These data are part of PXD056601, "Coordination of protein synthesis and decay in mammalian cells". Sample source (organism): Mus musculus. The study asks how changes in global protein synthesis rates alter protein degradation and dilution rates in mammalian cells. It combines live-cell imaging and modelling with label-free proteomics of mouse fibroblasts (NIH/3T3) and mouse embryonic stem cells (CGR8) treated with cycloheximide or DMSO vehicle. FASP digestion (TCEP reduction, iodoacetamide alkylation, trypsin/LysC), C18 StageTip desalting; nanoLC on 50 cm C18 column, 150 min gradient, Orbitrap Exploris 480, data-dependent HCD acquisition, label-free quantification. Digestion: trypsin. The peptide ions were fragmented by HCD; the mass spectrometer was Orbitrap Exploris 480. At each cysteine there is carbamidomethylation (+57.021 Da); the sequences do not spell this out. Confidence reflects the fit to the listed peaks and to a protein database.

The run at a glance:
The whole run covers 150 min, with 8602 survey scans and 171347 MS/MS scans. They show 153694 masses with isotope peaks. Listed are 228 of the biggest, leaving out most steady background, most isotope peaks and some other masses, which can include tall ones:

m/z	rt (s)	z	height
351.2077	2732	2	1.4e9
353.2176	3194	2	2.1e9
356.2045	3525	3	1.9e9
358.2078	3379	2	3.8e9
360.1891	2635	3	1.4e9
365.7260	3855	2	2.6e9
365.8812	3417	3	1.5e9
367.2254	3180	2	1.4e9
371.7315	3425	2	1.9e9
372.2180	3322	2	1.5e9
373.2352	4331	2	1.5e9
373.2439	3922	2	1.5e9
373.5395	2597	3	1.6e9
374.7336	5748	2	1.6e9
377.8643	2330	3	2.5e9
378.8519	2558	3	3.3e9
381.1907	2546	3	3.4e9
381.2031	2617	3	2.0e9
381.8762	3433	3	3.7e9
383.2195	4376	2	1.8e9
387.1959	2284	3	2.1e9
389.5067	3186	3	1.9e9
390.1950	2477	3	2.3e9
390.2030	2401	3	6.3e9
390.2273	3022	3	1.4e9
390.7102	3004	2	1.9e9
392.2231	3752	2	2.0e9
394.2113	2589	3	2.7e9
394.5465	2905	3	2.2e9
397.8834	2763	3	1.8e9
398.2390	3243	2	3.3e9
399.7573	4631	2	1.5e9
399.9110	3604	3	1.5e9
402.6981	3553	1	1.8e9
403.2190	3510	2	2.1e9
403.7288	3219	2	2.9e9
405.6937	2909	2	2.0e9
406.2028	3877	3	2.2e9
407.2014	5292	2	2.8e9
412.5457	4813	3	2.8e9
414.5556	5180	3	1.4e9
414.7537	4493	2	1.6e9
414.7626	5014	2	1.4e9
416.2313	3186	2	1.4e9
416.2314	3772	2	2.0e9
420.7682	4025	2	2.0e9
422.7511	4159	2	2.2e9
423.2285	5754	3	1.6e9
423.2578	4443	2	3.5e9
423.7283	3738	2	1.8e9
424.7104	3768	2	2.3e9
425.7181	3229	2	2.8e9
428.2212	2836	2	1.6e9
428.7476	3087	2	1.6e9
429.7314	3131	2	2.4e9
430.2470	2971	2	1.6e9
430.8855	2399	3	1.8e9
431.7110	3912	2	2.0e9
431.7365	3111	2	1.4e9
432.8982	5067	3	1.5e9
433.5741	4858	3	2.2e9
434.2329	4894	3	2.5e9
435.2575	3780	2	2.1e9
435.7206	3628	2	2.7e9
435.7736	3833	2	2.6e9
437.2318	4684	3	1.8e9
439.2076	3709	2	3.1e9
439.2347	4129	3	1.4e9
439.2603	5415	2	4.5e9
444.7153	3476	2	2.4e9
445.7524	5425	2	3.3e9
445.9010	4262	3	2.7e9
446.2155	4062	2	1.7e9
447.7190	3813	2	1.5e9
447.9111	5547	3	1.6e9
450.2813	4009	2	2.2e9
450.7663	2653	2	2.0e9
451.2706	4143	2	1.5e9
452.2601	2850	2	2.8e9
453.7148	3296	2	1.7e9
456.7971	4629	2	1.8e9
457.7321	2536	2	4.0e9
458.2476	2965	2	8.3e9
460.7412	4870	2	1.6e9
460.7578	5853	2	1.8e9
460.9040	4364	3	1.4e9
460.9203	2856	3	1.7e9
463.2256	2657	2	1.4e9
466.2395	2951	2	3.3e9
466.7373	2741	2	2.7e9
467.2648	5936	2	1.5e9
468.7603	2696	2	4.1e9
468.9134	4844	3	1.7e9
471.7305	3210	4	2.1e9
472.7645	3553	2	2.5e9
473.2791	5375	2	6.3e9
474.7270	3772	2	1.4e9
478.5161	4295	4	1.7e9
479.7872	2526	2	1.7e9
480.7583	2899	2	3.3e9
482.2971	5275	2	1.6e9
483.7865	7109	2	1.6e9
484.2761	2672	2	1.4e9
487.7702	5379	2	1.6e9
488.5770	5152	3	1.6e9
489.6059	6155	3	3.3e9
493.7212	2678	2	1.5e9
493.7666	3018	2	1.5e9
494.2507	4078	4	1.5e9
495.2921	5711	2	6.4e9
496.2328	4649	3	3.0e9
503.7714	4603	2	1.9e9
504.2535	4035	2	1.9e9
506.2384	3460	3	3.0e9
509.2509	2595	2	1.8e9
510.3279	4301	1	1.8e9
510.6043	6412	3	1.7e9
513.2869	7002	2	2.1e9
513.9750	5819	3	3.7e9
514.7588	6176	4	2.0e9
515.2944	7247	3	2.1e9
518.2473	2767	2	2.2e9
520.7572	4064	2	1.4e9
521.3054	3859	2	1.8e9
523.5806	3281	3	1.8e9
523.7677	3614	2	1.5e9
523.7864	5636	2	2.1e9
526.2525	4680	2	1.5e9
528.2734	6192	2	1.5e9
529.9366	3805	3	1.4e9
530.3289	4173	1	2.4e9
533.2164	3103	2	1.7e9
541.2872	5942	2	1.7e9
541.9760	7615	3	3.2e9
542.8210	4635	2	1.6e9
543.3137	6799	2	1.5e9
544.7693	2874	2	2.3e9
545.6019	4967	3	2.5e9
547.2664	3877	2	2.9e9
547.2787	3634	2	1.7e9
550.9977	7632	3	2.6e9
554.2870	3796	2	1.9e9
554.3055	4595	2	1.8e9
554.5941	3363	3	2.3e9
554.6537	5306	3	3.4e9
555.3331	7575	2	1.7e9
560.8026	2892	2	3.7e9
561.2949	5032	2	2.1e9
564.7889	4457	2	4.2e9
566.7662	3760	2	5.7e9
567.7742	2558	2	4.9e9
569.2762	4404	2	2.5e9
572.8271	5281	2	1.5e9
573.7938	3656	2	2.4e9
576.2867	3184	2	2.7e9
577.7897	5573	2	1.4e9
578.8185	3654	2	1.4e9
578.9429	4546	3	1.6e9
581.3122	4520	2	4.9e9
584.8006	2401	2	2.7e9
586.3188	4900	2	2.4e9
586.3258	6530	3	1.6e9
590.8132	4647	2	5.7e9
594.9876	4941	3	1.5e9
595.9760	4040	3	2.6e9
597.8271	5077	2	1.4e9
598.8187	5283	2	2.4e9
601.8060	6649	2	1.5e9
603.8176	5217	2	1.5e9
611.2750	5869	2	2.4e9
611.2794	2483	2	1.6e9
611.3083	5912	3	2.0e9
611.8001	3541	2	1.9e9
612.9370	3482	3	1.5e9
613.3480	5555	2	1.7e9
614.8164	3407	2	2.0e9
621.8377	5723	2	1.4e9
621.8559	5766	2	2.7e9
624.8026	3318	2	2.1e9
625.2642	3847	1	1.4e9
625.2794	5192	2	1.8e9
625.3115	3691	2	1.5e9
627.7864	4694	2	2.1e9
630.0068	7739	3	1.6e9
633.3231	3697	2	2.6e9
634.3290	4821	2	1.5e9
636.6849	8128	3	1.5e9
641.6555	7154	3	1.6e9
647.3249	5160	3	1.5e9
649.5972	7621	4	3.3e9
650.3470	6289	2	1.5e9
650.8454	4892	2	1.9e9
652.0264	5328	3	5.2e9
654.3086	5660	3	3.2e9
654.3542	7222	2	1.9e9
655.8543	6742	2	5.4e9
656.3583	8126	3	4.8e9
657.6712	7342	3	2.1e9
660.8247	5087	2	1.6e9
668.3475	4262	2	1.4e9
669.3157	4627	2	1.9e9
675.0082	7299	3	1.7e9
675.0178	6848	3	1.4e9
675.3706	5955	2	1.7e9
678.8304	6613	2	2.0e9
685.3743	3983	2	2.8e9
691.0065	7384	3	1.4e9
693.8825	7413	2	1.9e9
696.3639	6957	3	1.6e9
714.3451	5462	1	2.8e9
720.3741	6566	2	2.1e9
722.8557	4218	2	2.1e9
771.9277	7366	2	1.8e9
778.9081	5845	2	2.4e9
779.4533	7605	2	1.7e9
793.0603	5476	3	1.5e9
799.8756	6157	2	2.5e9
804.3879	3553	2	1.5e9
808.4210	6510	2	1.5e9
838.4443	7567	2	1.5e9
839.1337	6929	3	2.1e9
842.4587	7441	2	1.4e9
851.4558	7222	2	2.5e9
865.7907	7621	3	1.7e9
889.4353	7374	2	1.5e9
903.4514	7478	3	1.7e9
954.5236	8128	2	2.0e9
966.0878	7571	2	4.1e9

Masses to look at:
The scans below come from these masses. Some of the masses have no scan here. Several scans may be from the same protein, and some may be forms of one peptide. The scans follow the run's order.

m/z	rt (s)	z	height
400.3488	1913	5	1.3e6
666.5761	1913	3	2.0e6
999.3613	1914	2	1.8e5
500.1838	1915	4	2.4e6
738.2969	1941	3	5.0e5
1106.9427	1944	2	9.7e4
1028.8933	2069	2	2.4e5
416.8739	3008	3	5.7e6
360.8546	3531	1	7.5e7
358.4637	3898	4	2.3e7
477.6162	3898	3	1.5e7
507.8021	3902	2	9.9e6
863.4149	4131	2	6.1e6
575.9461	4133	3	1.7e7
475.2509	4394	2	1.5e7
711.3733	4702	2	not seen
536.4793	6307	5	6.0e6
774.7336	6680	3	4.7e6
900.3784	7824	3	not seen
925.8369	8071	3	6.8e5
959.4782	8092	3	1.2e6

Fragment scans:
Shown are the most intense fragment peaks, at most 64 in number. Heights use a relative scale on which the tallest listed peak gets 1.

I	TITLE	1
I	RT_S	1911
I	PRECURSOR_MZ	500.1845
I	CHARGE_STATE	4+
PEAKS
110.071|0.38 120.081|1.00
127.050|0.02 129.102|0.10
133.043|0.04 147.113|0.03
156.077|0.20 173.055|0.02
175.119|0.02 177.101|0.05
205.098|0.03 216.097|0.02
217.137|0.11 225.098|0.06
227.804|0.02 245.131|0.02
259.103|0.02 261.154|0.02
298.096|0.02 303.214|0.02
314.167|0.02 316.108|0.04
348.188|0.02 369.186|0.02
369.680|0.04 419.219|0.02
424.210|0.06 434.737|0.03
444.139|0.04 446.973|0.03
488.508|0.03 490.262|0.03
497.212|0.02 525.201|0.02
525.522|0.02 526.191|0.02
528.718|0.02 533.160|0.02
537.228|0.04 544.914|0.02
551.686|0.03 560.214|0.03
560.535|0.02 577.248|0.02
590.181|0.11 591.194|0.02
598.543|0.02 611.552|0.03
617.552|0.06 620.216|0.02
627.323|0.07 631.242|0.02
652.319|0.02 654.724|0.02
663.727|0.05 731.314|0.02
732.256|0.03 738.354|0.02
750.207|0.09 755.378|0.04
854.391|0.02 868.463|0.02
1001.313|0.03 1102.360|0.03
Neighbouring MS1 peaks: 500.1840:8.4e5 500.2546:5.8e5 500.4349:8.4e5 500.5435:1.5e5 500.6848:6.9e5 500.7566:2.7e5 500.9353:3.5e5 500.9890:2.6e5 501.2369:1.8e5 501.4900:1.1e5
Peak labels: 156.08 y1 +H, 316.11 y2 +C, 533.16 y4 +GC, 590.18 y5 +G, 750.21 y6 +C, 444.14 y7^2 +H, 1001.31 y9 +GG, 1102.36 y10 +T, 551.69 y10^2, 620.22 y11^2 +H, 663.73 y12^2 +S, 732.26 y13^2 +H, 488.51 y13^3, 560.21 y15^3 +SQ, 598.54 y16^3 +D, 617.55 y17^3 +G, 205.10 b2 +FG, 298.10 y2-H2O, 654.72 y12-H2O^2, 177.10 a2, 173.06 int. GD, 216.10 int. SQ, 225.10 int. HS, 110.07 Imm-H, 120.08 Imm-F, 133.04 Imm-C(cam)
ID: FGDSQHSHTGGHCGGCCH (confidence 99%)
Further peaks fit a co-eluting peptide: MLQHAASNK (2+), giving 147.11 y1, 245.13 b2, 261.15 y2, 348.19 y3, 490.26 y5, 627.32 y6, 652.32 b6, 755.38 y7, 868.46 y8

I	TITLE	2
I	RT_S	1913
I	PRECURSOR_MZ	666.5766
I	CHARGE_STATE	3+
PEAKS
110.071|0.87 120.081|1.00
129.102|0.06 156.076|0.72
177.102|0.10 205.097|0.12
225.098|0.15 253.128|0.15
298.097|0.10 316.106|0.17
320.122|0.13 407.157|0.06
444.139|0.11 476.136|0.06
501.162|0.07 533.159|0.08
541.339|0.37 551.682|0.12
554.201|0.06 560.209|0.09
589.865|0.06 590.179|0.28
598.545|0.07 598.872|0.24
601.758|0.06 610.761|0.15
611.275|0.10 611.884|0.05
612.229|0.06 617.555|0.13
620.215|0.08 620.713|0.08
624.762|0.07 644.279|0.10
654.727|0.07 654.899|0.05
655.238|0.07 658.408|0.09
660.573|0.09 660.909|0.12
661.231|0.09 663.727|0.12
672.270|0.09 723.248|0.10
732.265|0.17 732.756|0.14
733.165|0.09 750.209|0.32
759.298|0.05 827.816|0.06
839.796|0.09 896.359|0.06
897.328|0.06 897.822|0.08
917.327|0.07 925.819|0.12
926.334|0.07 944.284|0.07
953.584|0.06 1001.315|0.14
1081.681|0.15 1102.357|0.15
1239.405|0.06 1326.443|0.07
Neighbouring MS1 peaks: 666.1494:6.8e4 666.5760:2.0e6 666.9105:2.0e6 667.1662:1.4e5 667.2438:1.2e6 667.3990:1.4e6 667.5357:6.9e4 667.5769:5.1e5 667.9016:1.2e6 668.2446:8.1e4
Same neutral mass as scan 1, in a different charge state and at about the same time. Shared peaks include that scan's y9, y10, y10^2, y11^2, y12^2, y13^2, y16^3 and y17^3.
Peak labels: 156.08 y1 +H, 316.11 y2 +C, 476.14 y3 +C, 533.16 y4 +G, 590.18 y5 +G, 750.21 y6 +C, 444.14 y7^2 +H, 944.28 y8 +G, 1001.32 y9 +G, 501.16 y9^2, 1102.36 y10 +T, 551.68 y10^2, 1239.41 y11 +H, 620.22 y11^2, 1326.44 y12 +S, 663.73 y12^2, 732.27 y13^2 +H, 839.80 y15^2 +SQ, 897.33 y16^2 +D, 598.55 y16^3, 925.82 y17^2 +G, 617.56 y17^3, 205.10 b2 +FG, 320.12 b3 +D, 407.16 b4 +S, 672.27 b6 +QH, 759.30 b7 +S, 896.36 b8 +H, 624.76 b12^2, 298.10 y2-H2O, 654.73 y12-H2O^2, 723.25 y13-H2O^2, 917.33 y17-NH3^2, 655.24 b6-NH3, 177.10 a2, 644.28 a6, 660.57 precursor-H2O^3, 660.91 precursor-NH3^3, 225.10 int. HS, 110.07 Imm-H, 120.08 Imm-F, 620.71 y11^2 13C, 897.82 y16^2 13C
ID: FGDSQHSHTGGHCGGCCH (confidence 99%)

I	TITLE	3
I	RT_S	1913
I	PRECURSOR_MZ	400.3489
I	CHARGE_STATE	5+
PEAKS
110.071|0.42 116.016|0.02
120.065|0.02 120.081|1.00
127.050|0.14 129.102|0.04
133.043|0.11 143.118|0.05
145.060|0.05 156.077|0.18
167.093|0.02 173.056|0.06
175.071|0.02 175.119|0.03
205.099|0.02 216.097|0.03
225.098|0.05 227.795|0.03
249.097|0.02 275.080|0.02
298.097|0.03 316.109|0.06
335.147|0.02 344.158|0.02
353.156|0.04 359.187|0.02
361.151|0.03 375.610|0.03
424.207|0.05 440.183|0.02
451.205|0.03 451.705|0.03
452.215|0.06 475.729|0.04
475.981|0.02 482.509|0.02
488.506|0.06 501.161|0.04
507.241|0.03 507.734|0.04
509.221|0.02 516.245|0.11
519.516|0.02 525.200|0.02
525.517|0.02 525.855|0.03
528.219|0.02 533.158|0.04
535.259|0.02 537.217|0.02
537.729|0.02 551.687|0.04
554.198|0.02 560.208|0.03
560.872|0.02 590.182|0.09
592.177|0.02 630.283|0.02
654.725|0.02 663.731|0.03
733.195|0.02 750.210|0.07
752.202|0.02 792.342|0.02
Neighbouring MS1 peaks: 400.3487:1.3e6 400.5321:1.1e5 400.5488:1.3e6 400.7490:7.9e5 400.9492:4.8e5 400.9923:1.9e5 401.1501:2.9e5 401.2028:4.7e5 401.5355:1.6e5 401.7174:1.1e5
Same neutral mass as scan 2, at another charge and at about the same time. The peaks in common include scan 2's y1, y2, y4, y5, y6, y9^2, y10^2 and y12^2.
Peak labels: 156.08 y1 +H, 316.11 y2 +C, 533.16 y4 +GC, 590.18 y5 +G, 750.21 y6 +C, 375.61 y6^2, 501.16 y9^2 +GGH, 551.69 y10^2 +T, 663.73 y12^2 +SH, 488.51 y13^3 +H, 560.21 y15^3 +SQ, 205.10 b2 +FG, 298.10 y2-H2O, 654.73 y12-H2O^2, 145.06 int. GD-CO, 173.06 int. GD, 216.10 int. SQ, 225.10 int. HS, 275.08 int. CGG, 335.15 int. SQH-H2O, 353.16 int. SQH, 110.07 Imm-H, 120.08 Imm-F, 133.04 Imm-C(cam)
ID: FGDSQHSHTGGHCGGCCH (confidence 99%)

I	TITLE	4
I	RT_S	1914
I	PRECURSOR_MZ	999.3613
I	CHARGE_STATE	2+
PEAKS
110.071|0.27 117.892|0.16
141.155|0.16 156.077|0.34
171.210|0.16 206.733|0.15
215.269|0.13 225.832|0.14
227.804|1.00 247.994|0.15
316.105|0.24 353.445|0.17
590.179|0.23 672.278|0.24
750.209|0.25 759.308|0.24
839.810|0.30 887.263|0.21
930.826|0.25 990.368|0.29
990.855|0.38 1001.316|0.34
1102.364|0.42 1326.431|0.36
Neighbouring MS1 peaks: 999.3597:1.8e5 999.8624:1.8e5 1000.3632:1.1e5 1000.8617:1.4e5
Same neutral mass as scan 3, in a different charge state and at about the same time. The peaks in common include scan 3's y1, y2, y5 and y6.
Peak labels: 156.08 y1 +H, 316.11 y2 +C, 590.18 y5 +GGC, 750.21 y6 +C, 887.26 y7 +H, 1001.32 y9 +GG, 1102.36 y10 +T, 1326.43 y12 +SH, 839.81 y15^2 +SQH, 672.28 b6, 759.31 b7 +S, 990.37 precursor-H2O^2, 990.86 precursor-NH3^2, 110.07 Imm-H
ID: FGDSQHSHTGGHCGGCCH (confidence 99%)

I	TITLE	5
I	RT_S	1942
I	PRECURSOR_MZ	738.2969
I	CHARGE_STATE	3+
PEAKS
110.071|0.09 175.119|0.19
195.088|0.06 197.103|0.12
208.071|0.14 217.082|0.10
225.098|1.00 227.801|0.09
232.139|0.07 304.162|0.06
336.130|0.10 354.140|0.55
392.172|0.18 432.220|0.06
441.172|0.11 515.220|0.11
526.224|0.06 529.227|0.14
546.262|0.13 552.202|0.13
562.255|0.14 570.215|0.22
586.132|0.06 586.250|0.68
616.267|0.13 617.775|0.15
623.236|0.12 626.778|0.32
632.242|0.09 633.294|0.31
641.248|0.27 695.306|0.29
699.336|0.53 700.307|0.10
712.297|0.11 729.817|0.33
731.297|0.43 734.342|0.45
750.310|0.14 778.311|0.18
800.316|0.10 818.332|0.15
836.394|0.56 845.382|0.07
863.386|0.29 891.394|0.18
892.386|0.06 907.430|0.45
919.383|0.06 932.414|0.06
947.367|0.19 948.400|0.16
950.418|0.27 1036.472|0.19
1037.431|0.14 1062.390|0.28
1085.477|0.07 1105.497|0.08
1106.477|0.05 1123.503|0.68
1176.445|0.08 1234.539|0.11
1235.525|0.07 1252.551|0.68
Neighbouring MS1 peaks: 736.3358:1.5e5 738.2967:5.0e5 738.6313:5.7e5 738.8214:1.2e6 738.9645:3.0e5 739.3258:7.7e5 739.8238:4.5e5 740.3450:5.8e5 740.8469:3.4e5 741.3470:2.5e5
Peak labels: 175.12 y1 +R, 304.16 y2 +E, 432.22 y3 +Q, 546.26 y4 +N, 633.29 y5 +S, 734.34 y6 +T, 863.39 y7 +E, 950.42 y8 +S, 515.22 b4, 616.27 b5 +T, 731.30 b6 +D, 818.33 b7 +S, 947.37 b8 +E, 1062.39 b9 +D, 1176.45 b10 +N, 632.24 b11^2 +S, 845.38 y7-H2O, 932.41 y8-H2O, 800.32 b7-H2O, 623.24 b11-H2O^2
ID: RENDTDSEDNSSETSNQER (confidence 99%)
Further peaks fit a co-eluting peptide: SHESEAHLGHCGR (2+), giving 225.10 b2, 232.14 y2, 354.14 b3, 392.17 y3, 441.17 b4, 529.23 y4, 570.22 b5, 586.25 y5, 641.25 b6, 699.34 y6, 778.31 b7, 836.39 y7, 891.39 b8, 907.43 y8, 1036.47 y9, 1085.48 b10, 1123.50 y10, 1252.55 y11

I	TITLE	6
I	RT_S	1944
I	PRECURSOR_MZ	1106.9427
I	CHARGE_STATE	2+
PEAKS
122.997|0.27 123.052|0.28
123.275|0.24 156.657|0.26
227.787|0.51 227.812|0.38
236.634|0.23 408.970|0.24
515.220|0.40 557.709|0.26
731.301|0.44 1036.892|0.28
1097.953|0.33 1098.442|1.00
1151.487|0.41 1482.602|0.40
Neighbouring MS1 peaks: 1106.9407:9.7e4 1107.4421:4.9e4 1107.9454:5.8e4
Peak labels: 1151.49 y10, 1482.60 y13 +SED, 515.22 b4, 731.30 b6 +TD, 1097.95 precursor-H2O^2, 1098.44 precursor-NH3^2
ID: RENDTDSEDNSSETSNQER (confidence 60%) or anything else (confidence 40%)

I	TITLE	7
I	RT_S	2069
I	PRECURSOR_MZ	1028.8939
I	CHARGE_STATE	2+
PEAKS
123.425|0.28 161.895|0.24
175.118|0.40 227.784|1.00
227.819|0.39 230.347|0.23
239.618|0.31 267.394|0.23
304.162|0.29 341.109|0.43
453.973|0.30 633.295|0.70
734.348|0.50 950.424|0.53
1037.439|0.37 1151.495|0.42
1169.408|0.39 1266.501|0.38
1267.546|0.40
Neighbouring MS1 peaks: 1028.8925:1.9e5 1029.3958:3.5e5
Compared with scan 5, this peptide measures about 156.10 Da lighter. Shared peaks include scan 5's y1, y2, y5, y6 and y8.
Peak labels: 175.12 y1 +R, 304.16 y2 +E, 633.30 y5 +SNQ, 734.35 y6 +T, 950.42 y8 +SE, 1037.44 y9 +S, 1151.50 y10 +N, 1266.50 y11 +D, 341.11 b3-H2O
ID: ENDTDSEDNSSETSNQER (confidence 90%)

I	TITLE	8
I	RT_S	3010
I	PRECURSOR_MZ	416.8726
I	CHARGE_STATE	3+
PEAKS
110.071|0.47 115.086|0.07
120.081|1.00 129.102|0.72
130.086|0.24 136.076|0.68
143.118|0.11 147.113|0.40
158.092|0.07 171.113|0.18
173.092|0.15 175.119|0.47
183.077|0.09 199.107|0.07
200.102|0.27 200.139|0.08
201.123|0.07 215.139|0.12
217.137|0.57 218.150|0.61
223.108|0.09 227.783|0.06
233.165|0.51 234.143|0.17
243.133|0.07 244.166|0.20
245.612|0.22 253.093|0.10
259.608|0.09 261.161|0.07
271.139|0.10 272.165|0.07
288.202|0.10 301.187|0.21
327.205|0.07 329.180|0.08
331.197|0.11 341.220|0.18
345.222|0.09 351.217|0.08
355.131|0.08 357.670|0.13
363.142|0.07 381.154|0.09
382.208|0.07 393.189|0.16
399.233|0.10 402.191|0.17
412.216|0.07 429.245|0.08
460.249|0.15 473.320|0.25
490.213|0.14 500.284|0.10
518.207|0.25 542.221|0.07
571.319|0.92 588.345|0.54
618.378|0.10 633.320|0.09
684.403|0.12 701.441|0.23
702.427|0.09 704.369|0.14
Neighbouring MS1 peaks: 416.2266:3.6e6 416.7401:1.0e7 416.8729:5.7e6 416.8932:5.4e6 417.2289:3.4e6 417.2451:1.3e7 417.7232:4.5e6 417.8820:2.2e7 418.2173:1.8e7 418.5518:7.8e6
Peak labels: 147.11 y1 +K, 129.10 y1-H2O, 130.09 y1-NH3, 110.07 Imm-H, 136.08 Imm-Y
ID: YQQTLEAHMK (confidence 55%) or anything else (confidence 45%)
Further peaks fit a co-eluting peptide: FIAAQGPK (2+), giving 244.17 y2, 261.16 b2, 301.19 y3, 429.25 y4, 500.28 y5, 571.32 y6, 684.40 y7

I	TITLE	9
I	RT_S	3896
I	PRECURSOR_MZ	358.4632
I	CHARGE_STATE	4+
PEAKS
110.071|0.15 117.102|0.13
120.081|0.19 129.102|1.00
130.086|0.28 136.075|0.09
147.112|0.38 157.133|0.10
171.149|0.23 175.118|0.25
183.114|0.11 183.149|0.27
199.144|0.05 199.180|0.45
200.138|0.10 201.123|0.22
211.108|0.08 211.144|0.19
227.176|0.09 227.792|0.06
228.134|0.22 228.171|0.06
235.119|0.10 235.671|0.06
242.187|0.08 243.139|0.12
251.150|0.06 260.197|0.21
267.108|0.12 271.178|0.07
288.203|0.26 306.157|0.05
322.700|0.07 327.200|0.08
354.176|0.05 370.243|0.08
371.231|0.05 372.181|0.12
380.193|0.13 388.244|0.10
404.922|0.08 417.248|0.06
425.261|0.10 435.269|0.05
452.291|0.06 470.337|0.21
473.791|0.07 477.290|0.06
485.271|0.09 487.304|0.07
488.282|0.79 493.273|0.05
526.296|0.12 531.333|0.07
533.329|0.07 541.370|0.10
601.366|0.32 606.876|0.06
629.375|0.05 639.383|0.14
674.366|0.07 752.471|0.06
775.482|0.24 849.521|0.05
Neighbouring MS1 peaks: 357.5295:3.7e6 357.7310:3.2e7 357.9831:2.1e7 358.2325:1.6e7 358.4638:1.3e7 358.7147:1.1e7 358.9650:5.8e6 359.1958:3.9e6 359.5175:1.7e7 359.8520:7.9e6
Peak labels: 147.11 y1 +K, 260.20 y2 +L, 526.30 y4 +HE, 639.38 y5 +I, 752.47 y6 +I, 849.52 y7 +P, 425.26 y7^2, 473.79 y8^2 +P, 242.19 b2 +LK, 370.24 b3 +Q, 485.27 b4 +D, 243.14 b4^2, 129.10 y1-H2O, 130.09 y1-NH3, 371.23 y3-H2O, 380.19 int. IHE, 493.27 int. IIHE, 110.07 Imm-H
ID: LKQDPPIIHELK (confidence 99%)

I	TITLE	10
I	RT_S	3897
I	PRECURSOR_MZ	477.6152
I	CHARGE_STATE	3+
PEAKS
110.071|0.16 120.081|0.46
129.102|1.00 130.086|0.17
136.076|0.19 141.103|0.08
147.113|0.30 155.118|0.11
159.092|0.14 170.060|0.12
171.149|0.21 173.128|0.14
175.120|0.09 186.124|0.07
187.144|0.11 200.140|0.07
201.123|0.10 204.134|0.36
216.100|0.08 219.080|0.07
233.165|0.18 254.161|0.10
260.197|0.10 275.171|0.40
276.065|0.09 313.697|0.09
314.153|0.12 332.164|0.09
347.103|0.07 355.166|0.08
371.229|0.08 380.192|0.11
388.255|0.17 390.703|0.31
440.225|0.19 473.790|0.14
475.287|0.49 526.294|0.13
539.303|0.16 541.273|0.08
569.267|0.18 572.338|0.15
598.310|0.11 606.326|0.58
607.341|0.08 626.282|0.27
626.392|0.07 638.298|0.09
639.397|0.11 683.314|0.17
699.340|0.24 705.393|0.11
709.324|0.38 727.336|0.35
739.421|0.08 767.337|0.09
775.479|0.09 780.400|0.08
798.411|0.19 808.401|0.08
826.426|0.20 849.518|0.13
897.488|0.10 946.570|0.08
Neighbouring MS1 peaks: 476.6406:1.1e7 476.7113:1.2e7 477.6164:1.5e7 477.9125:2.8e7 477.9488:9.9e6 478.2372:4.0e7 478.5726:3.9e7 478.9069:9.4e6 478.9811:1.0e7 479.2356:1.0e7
The same neutral mass as scan 9, at another charge and at about the same time. The peaks in common include that scan's y1, y2, y4, y7 and y8^2.
Peak labels: 147.11 y1 +K, 260.20 y2 +L, 526.29 y4 +HE, 849.52 y7 +PII, 946.57 y8 +P, 473.79 y8^2, 129.10 y1-H2O, 130.09 y1-NH3, 371.23 y3-H2O, 110.07 Imm-H
ID: LKQDPPIIHELK (confidence 90%)
Further peaks fit a co-eluting peptide: RPGEEGTVMSLAGK (3+), giving 204.13 y2, 254.16 b2, 275.17 y3, 388.26 y4, 440.23 b4, 475.29 y5, 569.27 b5, 606.33 y6, 705.39 y7, 727.34 b7

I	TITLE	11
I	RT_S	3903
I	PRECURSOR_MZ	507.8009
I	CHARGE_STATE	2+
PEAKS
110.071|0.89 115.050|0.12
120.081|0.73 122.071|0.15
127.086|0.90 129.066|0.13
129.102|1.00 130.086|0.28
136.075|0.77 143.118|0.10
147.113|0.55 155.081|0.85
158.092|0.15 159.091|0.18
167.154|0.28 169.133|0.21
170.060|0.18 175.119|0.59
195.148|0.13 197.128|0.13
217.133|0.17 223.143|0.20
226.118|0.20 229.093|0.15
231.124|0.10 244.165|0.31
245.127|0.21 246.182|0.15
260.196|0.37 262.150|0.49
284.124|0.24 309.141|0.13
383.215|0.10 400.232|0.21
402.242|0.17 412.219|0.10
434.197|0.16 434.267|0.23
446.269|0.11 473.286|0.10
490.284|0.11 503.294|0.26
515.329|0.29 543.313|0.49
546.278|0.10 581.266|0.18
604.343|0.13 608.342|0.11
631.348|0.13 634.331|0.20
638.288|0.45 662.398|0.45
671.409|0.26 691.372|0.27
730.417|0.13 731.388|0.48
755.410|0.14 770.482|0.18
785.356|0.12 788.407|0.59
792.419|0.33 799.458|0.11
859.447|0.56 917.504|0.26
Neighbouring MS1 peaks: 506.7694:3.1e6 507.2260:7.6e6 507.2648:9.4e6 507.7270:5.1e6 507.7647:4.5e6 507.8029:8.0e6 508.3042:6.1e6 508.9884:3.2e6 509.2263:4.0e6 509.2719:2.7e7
Peak labels: 147.11 y1 +K, 260.20 y2 +L, 543.31 y5 +PAD, 671.41 y6 +K, 770.48 y7 +V, 434.27 y8^2 +P, 245.13 b2 +FP, 755.41 b7, 129.10 y1-H2O, 130.09 y1-NH3, 217.13 a2, 284.12 int. PAD, 412.22 int. KPAD, 608.34 int. PVKPAD, 120.08 Imm-F
ID: FPVKPADLK (confidence 99%)
Further peaks fit a co-eluting peptide: GGNFGFGDSR (2+), giving 115.05 b2, 175.12 y1, 229.09 b3, 262.15 y2, 434.20 y4, 581.27 y5, 638.29 y6, 785.36 y7

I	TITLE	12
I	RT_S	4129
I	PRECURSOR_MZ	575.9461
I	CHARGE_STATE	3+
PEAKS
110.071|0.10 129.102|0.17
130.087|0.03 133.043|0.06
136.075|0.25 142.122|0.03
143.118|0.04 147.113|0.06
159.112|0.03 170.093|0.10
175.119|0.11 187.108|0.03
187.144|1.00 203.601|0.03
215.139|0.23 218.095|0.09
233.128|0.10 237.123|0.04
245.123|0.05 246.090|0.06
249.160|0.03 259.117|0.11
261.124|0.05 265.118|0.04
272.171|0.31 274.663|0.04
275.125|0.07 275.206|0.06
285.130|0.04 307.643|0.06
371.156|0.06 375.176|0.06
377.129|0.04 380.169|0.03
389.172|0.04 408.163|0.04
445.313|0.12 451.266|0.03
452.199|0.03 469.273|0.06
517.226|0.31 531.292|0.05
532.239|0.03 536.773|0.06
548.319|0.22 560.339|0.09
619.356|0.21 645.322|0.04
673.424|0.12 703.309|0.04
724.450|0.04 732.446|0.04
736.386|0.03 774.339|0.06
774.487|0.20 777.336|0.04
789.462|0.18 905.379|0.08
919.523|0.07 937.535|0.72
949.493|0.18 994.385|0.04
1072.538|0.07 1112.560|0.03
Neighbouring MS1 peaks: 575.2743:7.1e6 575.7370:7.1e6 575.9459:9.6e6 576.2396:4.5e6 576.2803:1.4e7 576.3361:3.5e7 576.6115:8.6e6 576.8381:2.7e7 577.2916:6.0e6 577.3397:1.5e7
Peak labels: 175.12 y1 +R, 451.27 y3 +YI, 548.32 y4 +P, 274.66 y4^2, 619.36 y5 +A, 732.45 y6 +I, 789.46 y7 +G, 949.49 y8 +C, 1112.56 y9 +Y, 275.13 b2 +HH, 389.17 b3 +N, 517.23 b4 +Q, 259.12 b4^2, 307.64 b5^2 +P, 777.34 b6 +Y, 994.39 b8 +CG, 531.29 y4-NH3, 371.16 b3-H2O, 380.17 b6-H2O^2, 110.07 Imm-H, 133.04 Imm-C(cam), 136.08 Imm-Y
ID: HHNQPYCGIAPYIR (confidence 99%)
Further peaks fit a co-eluting peptide: TIYTIDGLKK (2+), giving 147.11 y1, 215.14 b2, 275.21 y2, 445.31 y4, 560.34 y5, 673.42 y6, 937.54 y8

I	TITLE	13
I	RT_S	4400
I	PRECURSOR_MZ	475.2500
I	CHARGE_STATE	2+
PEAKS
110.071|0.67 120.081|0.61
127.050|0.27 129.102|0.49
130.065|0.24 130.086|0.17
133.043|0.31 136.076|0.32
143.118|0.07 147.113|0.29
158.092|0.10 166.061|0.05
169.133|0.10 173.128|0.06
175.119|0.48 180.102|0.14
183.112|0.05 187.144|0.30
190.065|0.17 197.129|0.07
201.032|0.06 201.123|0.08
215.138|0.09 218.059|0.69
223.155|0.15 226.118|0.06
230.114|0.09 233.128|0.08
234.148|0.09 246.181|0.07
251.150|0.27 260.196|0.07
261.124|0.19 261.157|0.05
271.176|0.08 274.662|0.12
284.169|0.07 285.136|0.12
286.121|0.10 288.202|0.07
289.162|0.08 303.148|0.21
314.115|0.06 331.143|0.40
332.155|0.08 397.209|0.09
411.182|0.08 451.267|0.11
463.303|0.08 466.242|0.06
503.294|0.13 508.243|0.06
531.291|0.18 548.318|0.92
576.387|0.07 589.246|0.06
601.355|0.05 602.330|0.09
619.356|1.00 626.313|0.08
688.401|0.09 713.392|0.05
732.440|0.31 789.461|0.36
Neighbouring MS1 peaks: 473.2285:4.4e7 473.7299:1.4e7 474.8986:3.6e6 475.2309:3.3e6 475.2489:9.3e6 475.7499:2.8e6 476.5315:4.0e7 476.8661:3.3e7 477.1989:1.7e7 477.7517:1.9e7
Against scan 12, the neutral mass is about 776.33 Da lighter. Shared peaks include scan 12's y1, y3, y4, y4^2, y5, y6 and y7. Shifted by that mass: that scan's b8 to 218.06 (b2 here).
Peak labels: 175.12 y1 +R, 288.20 y2 +I, 451.27 y3 +Y, 548.32 y4 +P, 274.66 y4^2, 619.36 y5 +A, 732.44 y6 +I, 789.46 y7 +G, 218.06 b2 +CG, 331.14 b3 +I, 158.09 y1-NH3, 271.18 y2-NH3, 531.29 y4-NH3, 602.33 y5-NH3, 133.04 a1, 190.07 a2, 303.15 a3, 466.24 precursor-H2O^2, 233.13 int. PY-CO, 261.12 int. PY, 136.08 Imm-Y
ID: CGIAPYIR (confidence 99%)

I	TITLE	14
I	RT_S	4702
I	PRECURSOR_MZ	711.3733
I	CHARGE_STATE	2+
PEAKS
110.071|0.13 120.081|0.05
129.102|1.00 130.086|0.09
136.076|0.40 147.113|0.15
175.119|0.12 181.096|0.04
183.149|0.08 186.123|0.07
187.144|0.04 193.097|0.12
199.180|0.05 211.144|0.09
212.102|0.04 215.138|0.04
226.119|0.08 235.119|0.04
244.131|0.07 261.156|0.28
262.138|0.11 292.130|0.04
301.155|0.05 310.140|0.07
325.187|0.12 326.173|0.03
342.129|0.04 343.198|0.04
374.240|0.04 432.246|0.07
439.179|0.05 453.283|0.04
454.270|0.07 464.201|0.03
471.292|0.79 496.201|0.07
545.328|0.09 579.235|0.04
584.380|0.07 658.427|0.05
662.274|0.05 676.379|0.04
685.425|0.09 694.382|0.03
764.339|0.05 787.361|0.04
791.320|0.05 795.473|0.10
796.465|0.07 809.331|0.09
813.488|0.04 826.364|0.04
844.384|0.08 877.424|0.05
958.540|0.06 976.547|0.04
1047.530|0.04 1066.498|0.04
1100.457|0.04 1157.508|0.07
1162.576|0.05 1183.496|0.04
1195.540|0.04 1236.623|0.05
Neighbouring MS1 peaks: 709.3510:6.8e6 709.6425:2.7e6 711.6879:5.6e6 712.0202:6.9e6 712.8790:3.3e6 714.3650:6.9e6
Peak labels: 147.11 y1 +K, 262.14 y2 +D, 432.25 y4 +GI, 545.33 y5 +L, 795.47 y7 +HI, 958.54 y8 +Y, 1236.62 y10 +DY, 186.12 b2 +GK, 301.16 b3 +D, 764.34 b6 +YYH, 877.42 b7 +I, 1047.53 b9 +LG, 129.10 y1-H2O, 130.09 y1-NH3, 244.13 y2-H2O, 110.07 Imm-H, 136.08 Imm-Y
ID: GKDYYHILGIDK (confidence 99%)
Further peaks fit a co-eluting peptide: GYKPPDEGPSEYQTIPLNK (3+), giving 261.16 y2, 374.24 y3, 471.29 y4, 584.38 y5, 685.43 y6, 787.36 b7, 813.49 y7, 844.38 b8, 976.55 y8, 1157.51 b11

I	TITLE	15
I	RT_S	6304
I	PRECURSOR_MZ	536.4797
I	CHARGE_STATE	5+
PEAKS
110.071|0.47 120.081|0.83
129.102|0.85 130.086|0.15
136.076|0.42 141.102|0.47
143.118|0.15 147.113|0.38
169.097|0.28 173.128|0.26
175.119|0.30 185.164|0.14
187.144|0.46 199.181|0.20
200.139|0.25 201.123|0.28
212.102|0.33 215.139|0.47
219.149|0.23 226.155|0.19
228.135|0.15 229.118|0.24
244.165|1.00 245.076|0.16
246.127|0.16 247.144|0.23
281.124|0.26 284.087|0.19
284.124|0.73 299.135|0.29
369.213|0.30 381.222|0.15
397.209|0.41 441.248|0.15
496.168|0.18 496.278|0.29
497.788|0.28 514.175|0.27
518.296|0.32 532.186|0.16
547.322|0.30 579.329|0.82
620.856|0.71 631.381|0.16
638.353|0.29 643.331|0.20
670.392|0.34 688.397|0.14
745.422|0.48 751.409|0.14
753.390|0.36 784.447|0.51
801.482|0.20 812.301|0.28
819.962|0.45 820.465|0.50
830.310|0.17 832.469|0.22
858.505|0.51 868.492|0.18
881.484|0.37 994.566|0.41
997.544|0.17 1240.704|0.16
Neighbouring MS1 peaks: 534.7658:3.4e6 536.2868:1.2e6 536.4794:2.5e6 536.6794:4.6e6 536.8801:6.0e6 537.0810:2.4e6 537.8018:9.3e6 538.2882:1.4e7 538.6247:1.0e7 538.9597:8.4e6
Peak labels: 147.11 y1 +K, 244.17 y2 +P, 381.22 y3 +H, 753.39 y6 +DKE, 881.48 y7 +K, 441.25 y7^2, 994.57 y8 +I, 497.79 y8^2, 547.32 y9^2 +V, 1240.70 y10 +F, 620.86 y10^2, 670.39 y11^2 +V, 784.45 y13^2 +DI, 819.96 y14^2 +A, 868.49 y15^2 +P, 579.33 y15^3, 532.19 b5, 830.31 b8 +PNS, 129.10 y1-H2O, 130.09 y1-NH3, 226.16 y2-H2O, 284.09 b3-H2O, 514.18 b5-H2O, 812.30 b8-H2O, 141.10 int. PA-CO, 169.10 int. PA, 173.13 int. SI-CO, 201.12 int. SI, 212.10 int. PN, 219.15 int. VF-CO, 229.12 int. DI, 245.08 int. DE, 247.14 int. VF, 281.12 int. PNS-H2O, 284.12 int. PAD, 299.14 int. PNS, 369.21 int. SIPA, 397.21 int. IPAD, 496.28 int. PADIV, 110.07 Imm-H, 120.08 Imm-F, 820.47 y14^2 13C
ID: EGDETPNSIPADIVFVIKDKEHPK (confidence 99%)

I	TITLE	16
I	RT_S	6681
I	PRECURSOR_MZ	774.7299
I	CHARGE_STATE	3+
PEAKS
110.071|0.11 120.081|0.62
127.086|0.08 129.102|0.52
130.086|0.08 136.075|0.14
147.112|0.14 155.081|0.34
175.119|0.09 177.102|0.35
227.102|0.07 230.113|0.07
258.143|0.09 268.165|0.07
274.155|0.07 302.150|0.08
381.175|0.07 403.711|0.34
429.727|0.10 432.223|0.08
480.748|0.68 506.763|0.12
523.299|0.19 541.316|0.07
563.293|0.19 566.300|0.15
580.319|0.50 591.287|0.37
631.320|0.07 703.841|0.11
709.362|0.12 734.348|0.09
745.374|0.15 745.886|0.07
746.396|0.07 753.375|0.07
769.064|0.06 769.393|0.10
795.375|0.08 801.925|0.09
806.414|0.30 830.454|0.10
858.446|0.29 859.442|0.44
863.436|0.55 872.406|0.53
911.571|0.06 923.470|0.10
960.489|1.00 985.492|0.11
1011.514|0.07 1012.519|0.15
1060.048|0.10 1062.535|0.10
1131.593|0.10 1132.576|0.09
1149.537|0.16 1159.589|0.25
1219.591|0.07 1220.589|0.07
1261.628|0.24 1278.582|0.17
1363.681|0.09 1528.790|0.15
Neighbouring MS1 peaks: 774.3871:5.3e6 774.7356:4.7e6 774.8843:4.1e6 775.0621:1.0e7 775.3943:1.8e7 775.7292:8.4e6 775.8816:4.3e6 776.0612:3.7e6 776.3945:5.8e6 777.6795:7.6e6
Peak labels: 147.11 y1 +K, 801.93 b13^2, 859.44 b14^2 +D, 923.47 b15^2 +Q, 129.10 y1-H2O, 130.09 y1-NH3, 258.14 y2-NH3, 127.09 b2-NH3^2, 769.06 precursor-NH3^3, 136.08 Imm-Y, 769.39 precursor-NH3^3 13C
ID: RLEEEADRLITYLDQTTQK (confidence 90%)

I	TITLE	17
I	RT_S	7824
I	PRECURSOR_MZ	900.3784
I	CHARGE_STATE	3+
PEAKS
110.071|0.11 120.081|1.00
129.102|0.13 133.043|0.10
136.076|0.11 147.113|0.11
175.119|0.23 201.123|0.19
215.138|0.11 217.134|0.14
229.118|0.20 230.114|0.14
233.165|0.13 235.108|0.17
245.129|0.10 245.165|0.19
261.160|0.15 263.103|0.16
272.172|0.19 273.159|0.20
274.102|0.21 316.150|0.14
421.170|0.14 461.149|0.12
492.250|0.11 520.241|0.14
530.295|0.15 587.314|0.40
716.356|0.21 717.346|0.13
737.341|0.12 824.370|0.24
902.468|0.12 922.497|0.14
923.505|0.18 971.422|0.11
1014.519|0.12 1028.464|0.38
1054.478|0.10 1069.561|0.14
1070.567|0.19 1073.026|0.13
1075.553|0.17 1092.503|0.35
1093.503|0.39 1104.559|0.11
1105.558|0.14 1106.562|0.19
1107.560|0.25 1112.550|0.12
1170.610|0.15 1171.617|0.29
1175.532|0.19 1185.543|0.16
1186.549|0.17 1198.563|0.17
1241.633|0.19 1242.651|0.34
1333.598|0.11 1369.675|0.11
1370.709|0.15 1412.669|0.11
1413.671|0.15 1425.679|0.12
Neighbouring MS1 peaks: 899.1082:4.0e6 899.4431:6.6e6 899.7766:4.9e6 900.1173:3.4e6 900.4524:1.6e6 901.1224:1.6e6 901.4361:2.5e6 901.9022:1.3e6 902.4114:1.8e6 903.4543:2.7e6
Peak labels: 175.12 y1 +R, 272.17 y2 +P, 492.25 y4 +GY, 737.34 y6 +MN, 824.37 y7 +S, 1028.46 y9 +GF, 1175.53 y10 +F, 1333.60 y12 +SA, 461.15 b4, 120.08 Imm-F, 136.08 Imm-Y
ID: DSEEMEIDGDPFSAFGFSMNGYPR with an M+1 precursor (confidence 90%)

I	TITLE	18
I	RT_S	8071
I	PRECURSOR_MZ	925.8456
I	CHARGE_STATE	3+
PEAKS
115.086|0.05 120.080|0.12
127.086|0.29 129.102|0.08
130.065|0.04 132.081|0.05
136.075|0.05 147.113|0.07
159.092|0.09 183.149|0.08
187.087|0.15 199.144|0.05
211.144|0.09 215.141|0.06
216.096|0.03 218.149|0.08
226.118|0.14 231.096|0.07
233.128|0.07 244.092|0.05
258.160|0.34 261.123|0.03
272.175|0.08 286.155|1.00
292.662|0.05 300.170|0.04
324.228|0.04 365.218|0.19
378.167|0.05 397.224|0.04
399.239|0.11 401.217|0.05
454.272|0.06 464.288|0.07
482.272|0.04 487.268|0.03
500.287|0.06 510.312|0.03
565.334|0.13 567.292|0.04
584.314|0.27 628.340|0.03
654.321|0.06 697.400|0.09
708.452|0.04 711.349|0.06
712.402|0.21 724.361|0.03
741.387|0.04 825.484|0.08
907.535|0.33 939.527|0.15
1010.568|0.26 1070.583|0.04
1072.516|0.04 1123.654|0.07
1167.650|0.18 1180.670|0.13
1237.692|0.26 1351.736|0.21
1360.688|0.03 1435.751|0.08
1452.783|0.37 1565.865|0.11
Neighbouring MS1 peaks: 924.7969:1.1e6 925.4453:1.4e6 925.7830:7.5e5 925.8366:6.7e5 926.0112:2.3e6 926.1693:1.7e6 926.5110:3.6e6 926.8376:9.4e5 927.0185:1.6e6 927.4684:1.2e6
Peak labels: 487.27 y5, 584.31 y6 +P, 292.66 y6^2, 697.40 y7 +L, 907.54 y9 +PI, 454.27 y9^2, 1167.65 y11 +PY, 199.14 b2 +VV, 708.45 b6, 567.29 y6-NH3, 120.08 Imm-F, 136.08 Imm-Y, 159.09 Imm-W
ID: VVLPLWLNFDGEPQPYPILPPGTGR (confidence 90%)

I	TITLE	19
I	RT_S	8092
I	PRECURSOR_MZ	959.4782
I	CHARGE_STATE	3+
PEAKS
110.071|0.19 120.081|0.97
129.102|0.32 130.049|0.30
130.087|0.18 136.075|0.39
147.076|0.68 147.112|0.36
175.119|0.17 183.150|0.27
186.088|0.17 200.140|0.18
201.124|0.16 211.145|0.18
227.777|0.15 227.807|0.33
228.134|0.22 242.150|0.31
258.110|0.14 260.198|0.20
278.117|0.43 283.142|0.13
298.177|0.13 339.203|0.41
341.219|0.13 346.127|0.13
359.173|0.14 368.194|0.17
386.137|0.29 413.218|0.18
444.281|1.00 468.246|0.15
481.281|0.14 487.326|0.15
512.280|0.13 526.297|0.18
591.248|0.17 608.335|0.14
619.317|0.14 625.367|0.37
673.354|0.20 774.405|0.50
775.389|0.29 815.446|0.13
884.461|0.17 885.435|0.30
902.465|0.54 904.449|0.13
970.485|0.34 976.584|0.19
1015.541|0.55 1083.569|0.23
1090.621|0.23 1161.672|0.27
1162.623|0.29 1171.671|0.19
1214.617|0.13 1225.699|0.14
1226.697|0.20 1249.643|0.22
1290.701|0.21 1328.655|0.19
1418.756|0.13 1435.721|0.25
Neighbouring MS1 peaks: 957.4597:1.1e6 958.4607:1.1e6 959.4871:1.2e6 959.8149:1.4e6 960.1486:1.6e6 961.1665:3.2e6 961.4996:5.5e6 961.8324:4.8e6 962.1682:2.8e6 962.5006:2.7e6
Peak labels: 147.11 y1 +K, 260.20 y2 +L, 444.28 y4 +PS, 673.35 y6 +ND, 774.41 y7 +T, 902.47 y8 +Q, 1015.54 y9 +I, 1162.62 y10 +F, 1249.64 y11 +S, 1435.72 y13 +GE, 228.13 b3 +LGG, 413.22 b5 +GQ, 526.30 b6 +L, 625.37 b7 +V, 970.49 b10 +SEE, 1083.57 b11 +L, 1214.62 b12 +M, 1328.66 b13 +N, 129.10 y1-H2O, 130.09 y1-NH3, 884.46 y8-H2O, 885.44 y8-NH3, 608.34 b7-NH3, 200.14 a3, 186.09 int. GQ, 201.12 int. SL, 242.15 int. QL, 298.18 int. PSL, 341.22 int. QLV, 346.13 int. SEE, 359.17 int. LMN, 120.08 Imm-F
ID: LGGGQLVSEELMNLGESFIQTNDPSLK (confidence 99%)

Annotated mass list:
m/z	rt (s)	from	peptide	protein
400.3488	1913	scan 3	FGDSQHSHTGGHCGGCCH	Naa40
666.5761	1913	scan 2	FGDSQHSHTGGHCGGCCH	Naa40
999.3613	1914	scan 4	FGDSQHSHTGGHCGGCCH	Naa40
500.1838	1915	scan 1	FGDSQHSHTGGHCGGCCH	Naa40
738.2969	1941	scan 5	RENDTDSEDNSSETSNQER	Cul4b
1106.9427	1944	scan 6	RENDTDSEDNSSETSNQER (uncertain)	Cul4b, if the peptide is right
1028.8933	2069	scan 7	ENDTDSEDNSSETSNQER	Cul4b
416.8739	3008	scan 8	YQQTLEAHMK (uncertain)	Zfhx3 (or a close relative), if the peptide is right
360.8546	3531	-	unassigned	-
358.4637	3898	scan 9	LKQDPPIIHELK	Dnajb4
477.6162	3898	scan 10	LKQDPPIIHELK	Dnajb4
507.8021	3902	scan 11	FPVKPADLK	Cul4b
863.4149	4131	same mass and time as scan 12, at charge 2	HHNQPYCGIAPYIR	Snrnp70
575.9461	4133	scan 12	HHNQPYCGIAPYIR	Snrnp70
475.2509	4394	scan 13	CGIAPYIR	Snrnp70
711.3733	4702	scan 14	GKDYYHILGIDK	Dnajb4
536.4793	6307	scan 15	EGDETPNSIPADIVFVIKDKEHPK	Dnajb4
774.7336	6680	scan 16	RLEEEADRLITYLDQTTQK	Cul4b
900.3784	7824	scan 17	DSEEMEIDGDPFSAFGFSMNGYPR with an M+1 precursor	Dnajb4
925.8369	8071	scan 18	VVLPLWLNFDGEPQPYPILPPGTGR	Vhl
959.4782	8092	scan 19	LGGGQLVSEELMNLGESFIQTNDPSLK	Zfhx3

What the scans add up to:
- Scans 5, 7, 11 and 16: 4 peptides of Cullin-4B (Cul4b, A2A432). These scans cover residues 11-29, 477-495 and 936-944 of its 970 residues. Scan 6 may belong here too.
- Scans 9, 10, 14, 15 and 17: 4 peptides of DnaJ homolog subfamily B member 4 (Dnajb4, Q9D832). These scans cover residues 2-13, 121-144, 154-165 and 219-242 of its 337 residues.
- Scans 12 and 13: 2 peptides of U1 small nuclear ribonucleoprotein 70 kDa (Snrnp70, Q62376). These scans cover residues 33-46 of its 448 residues.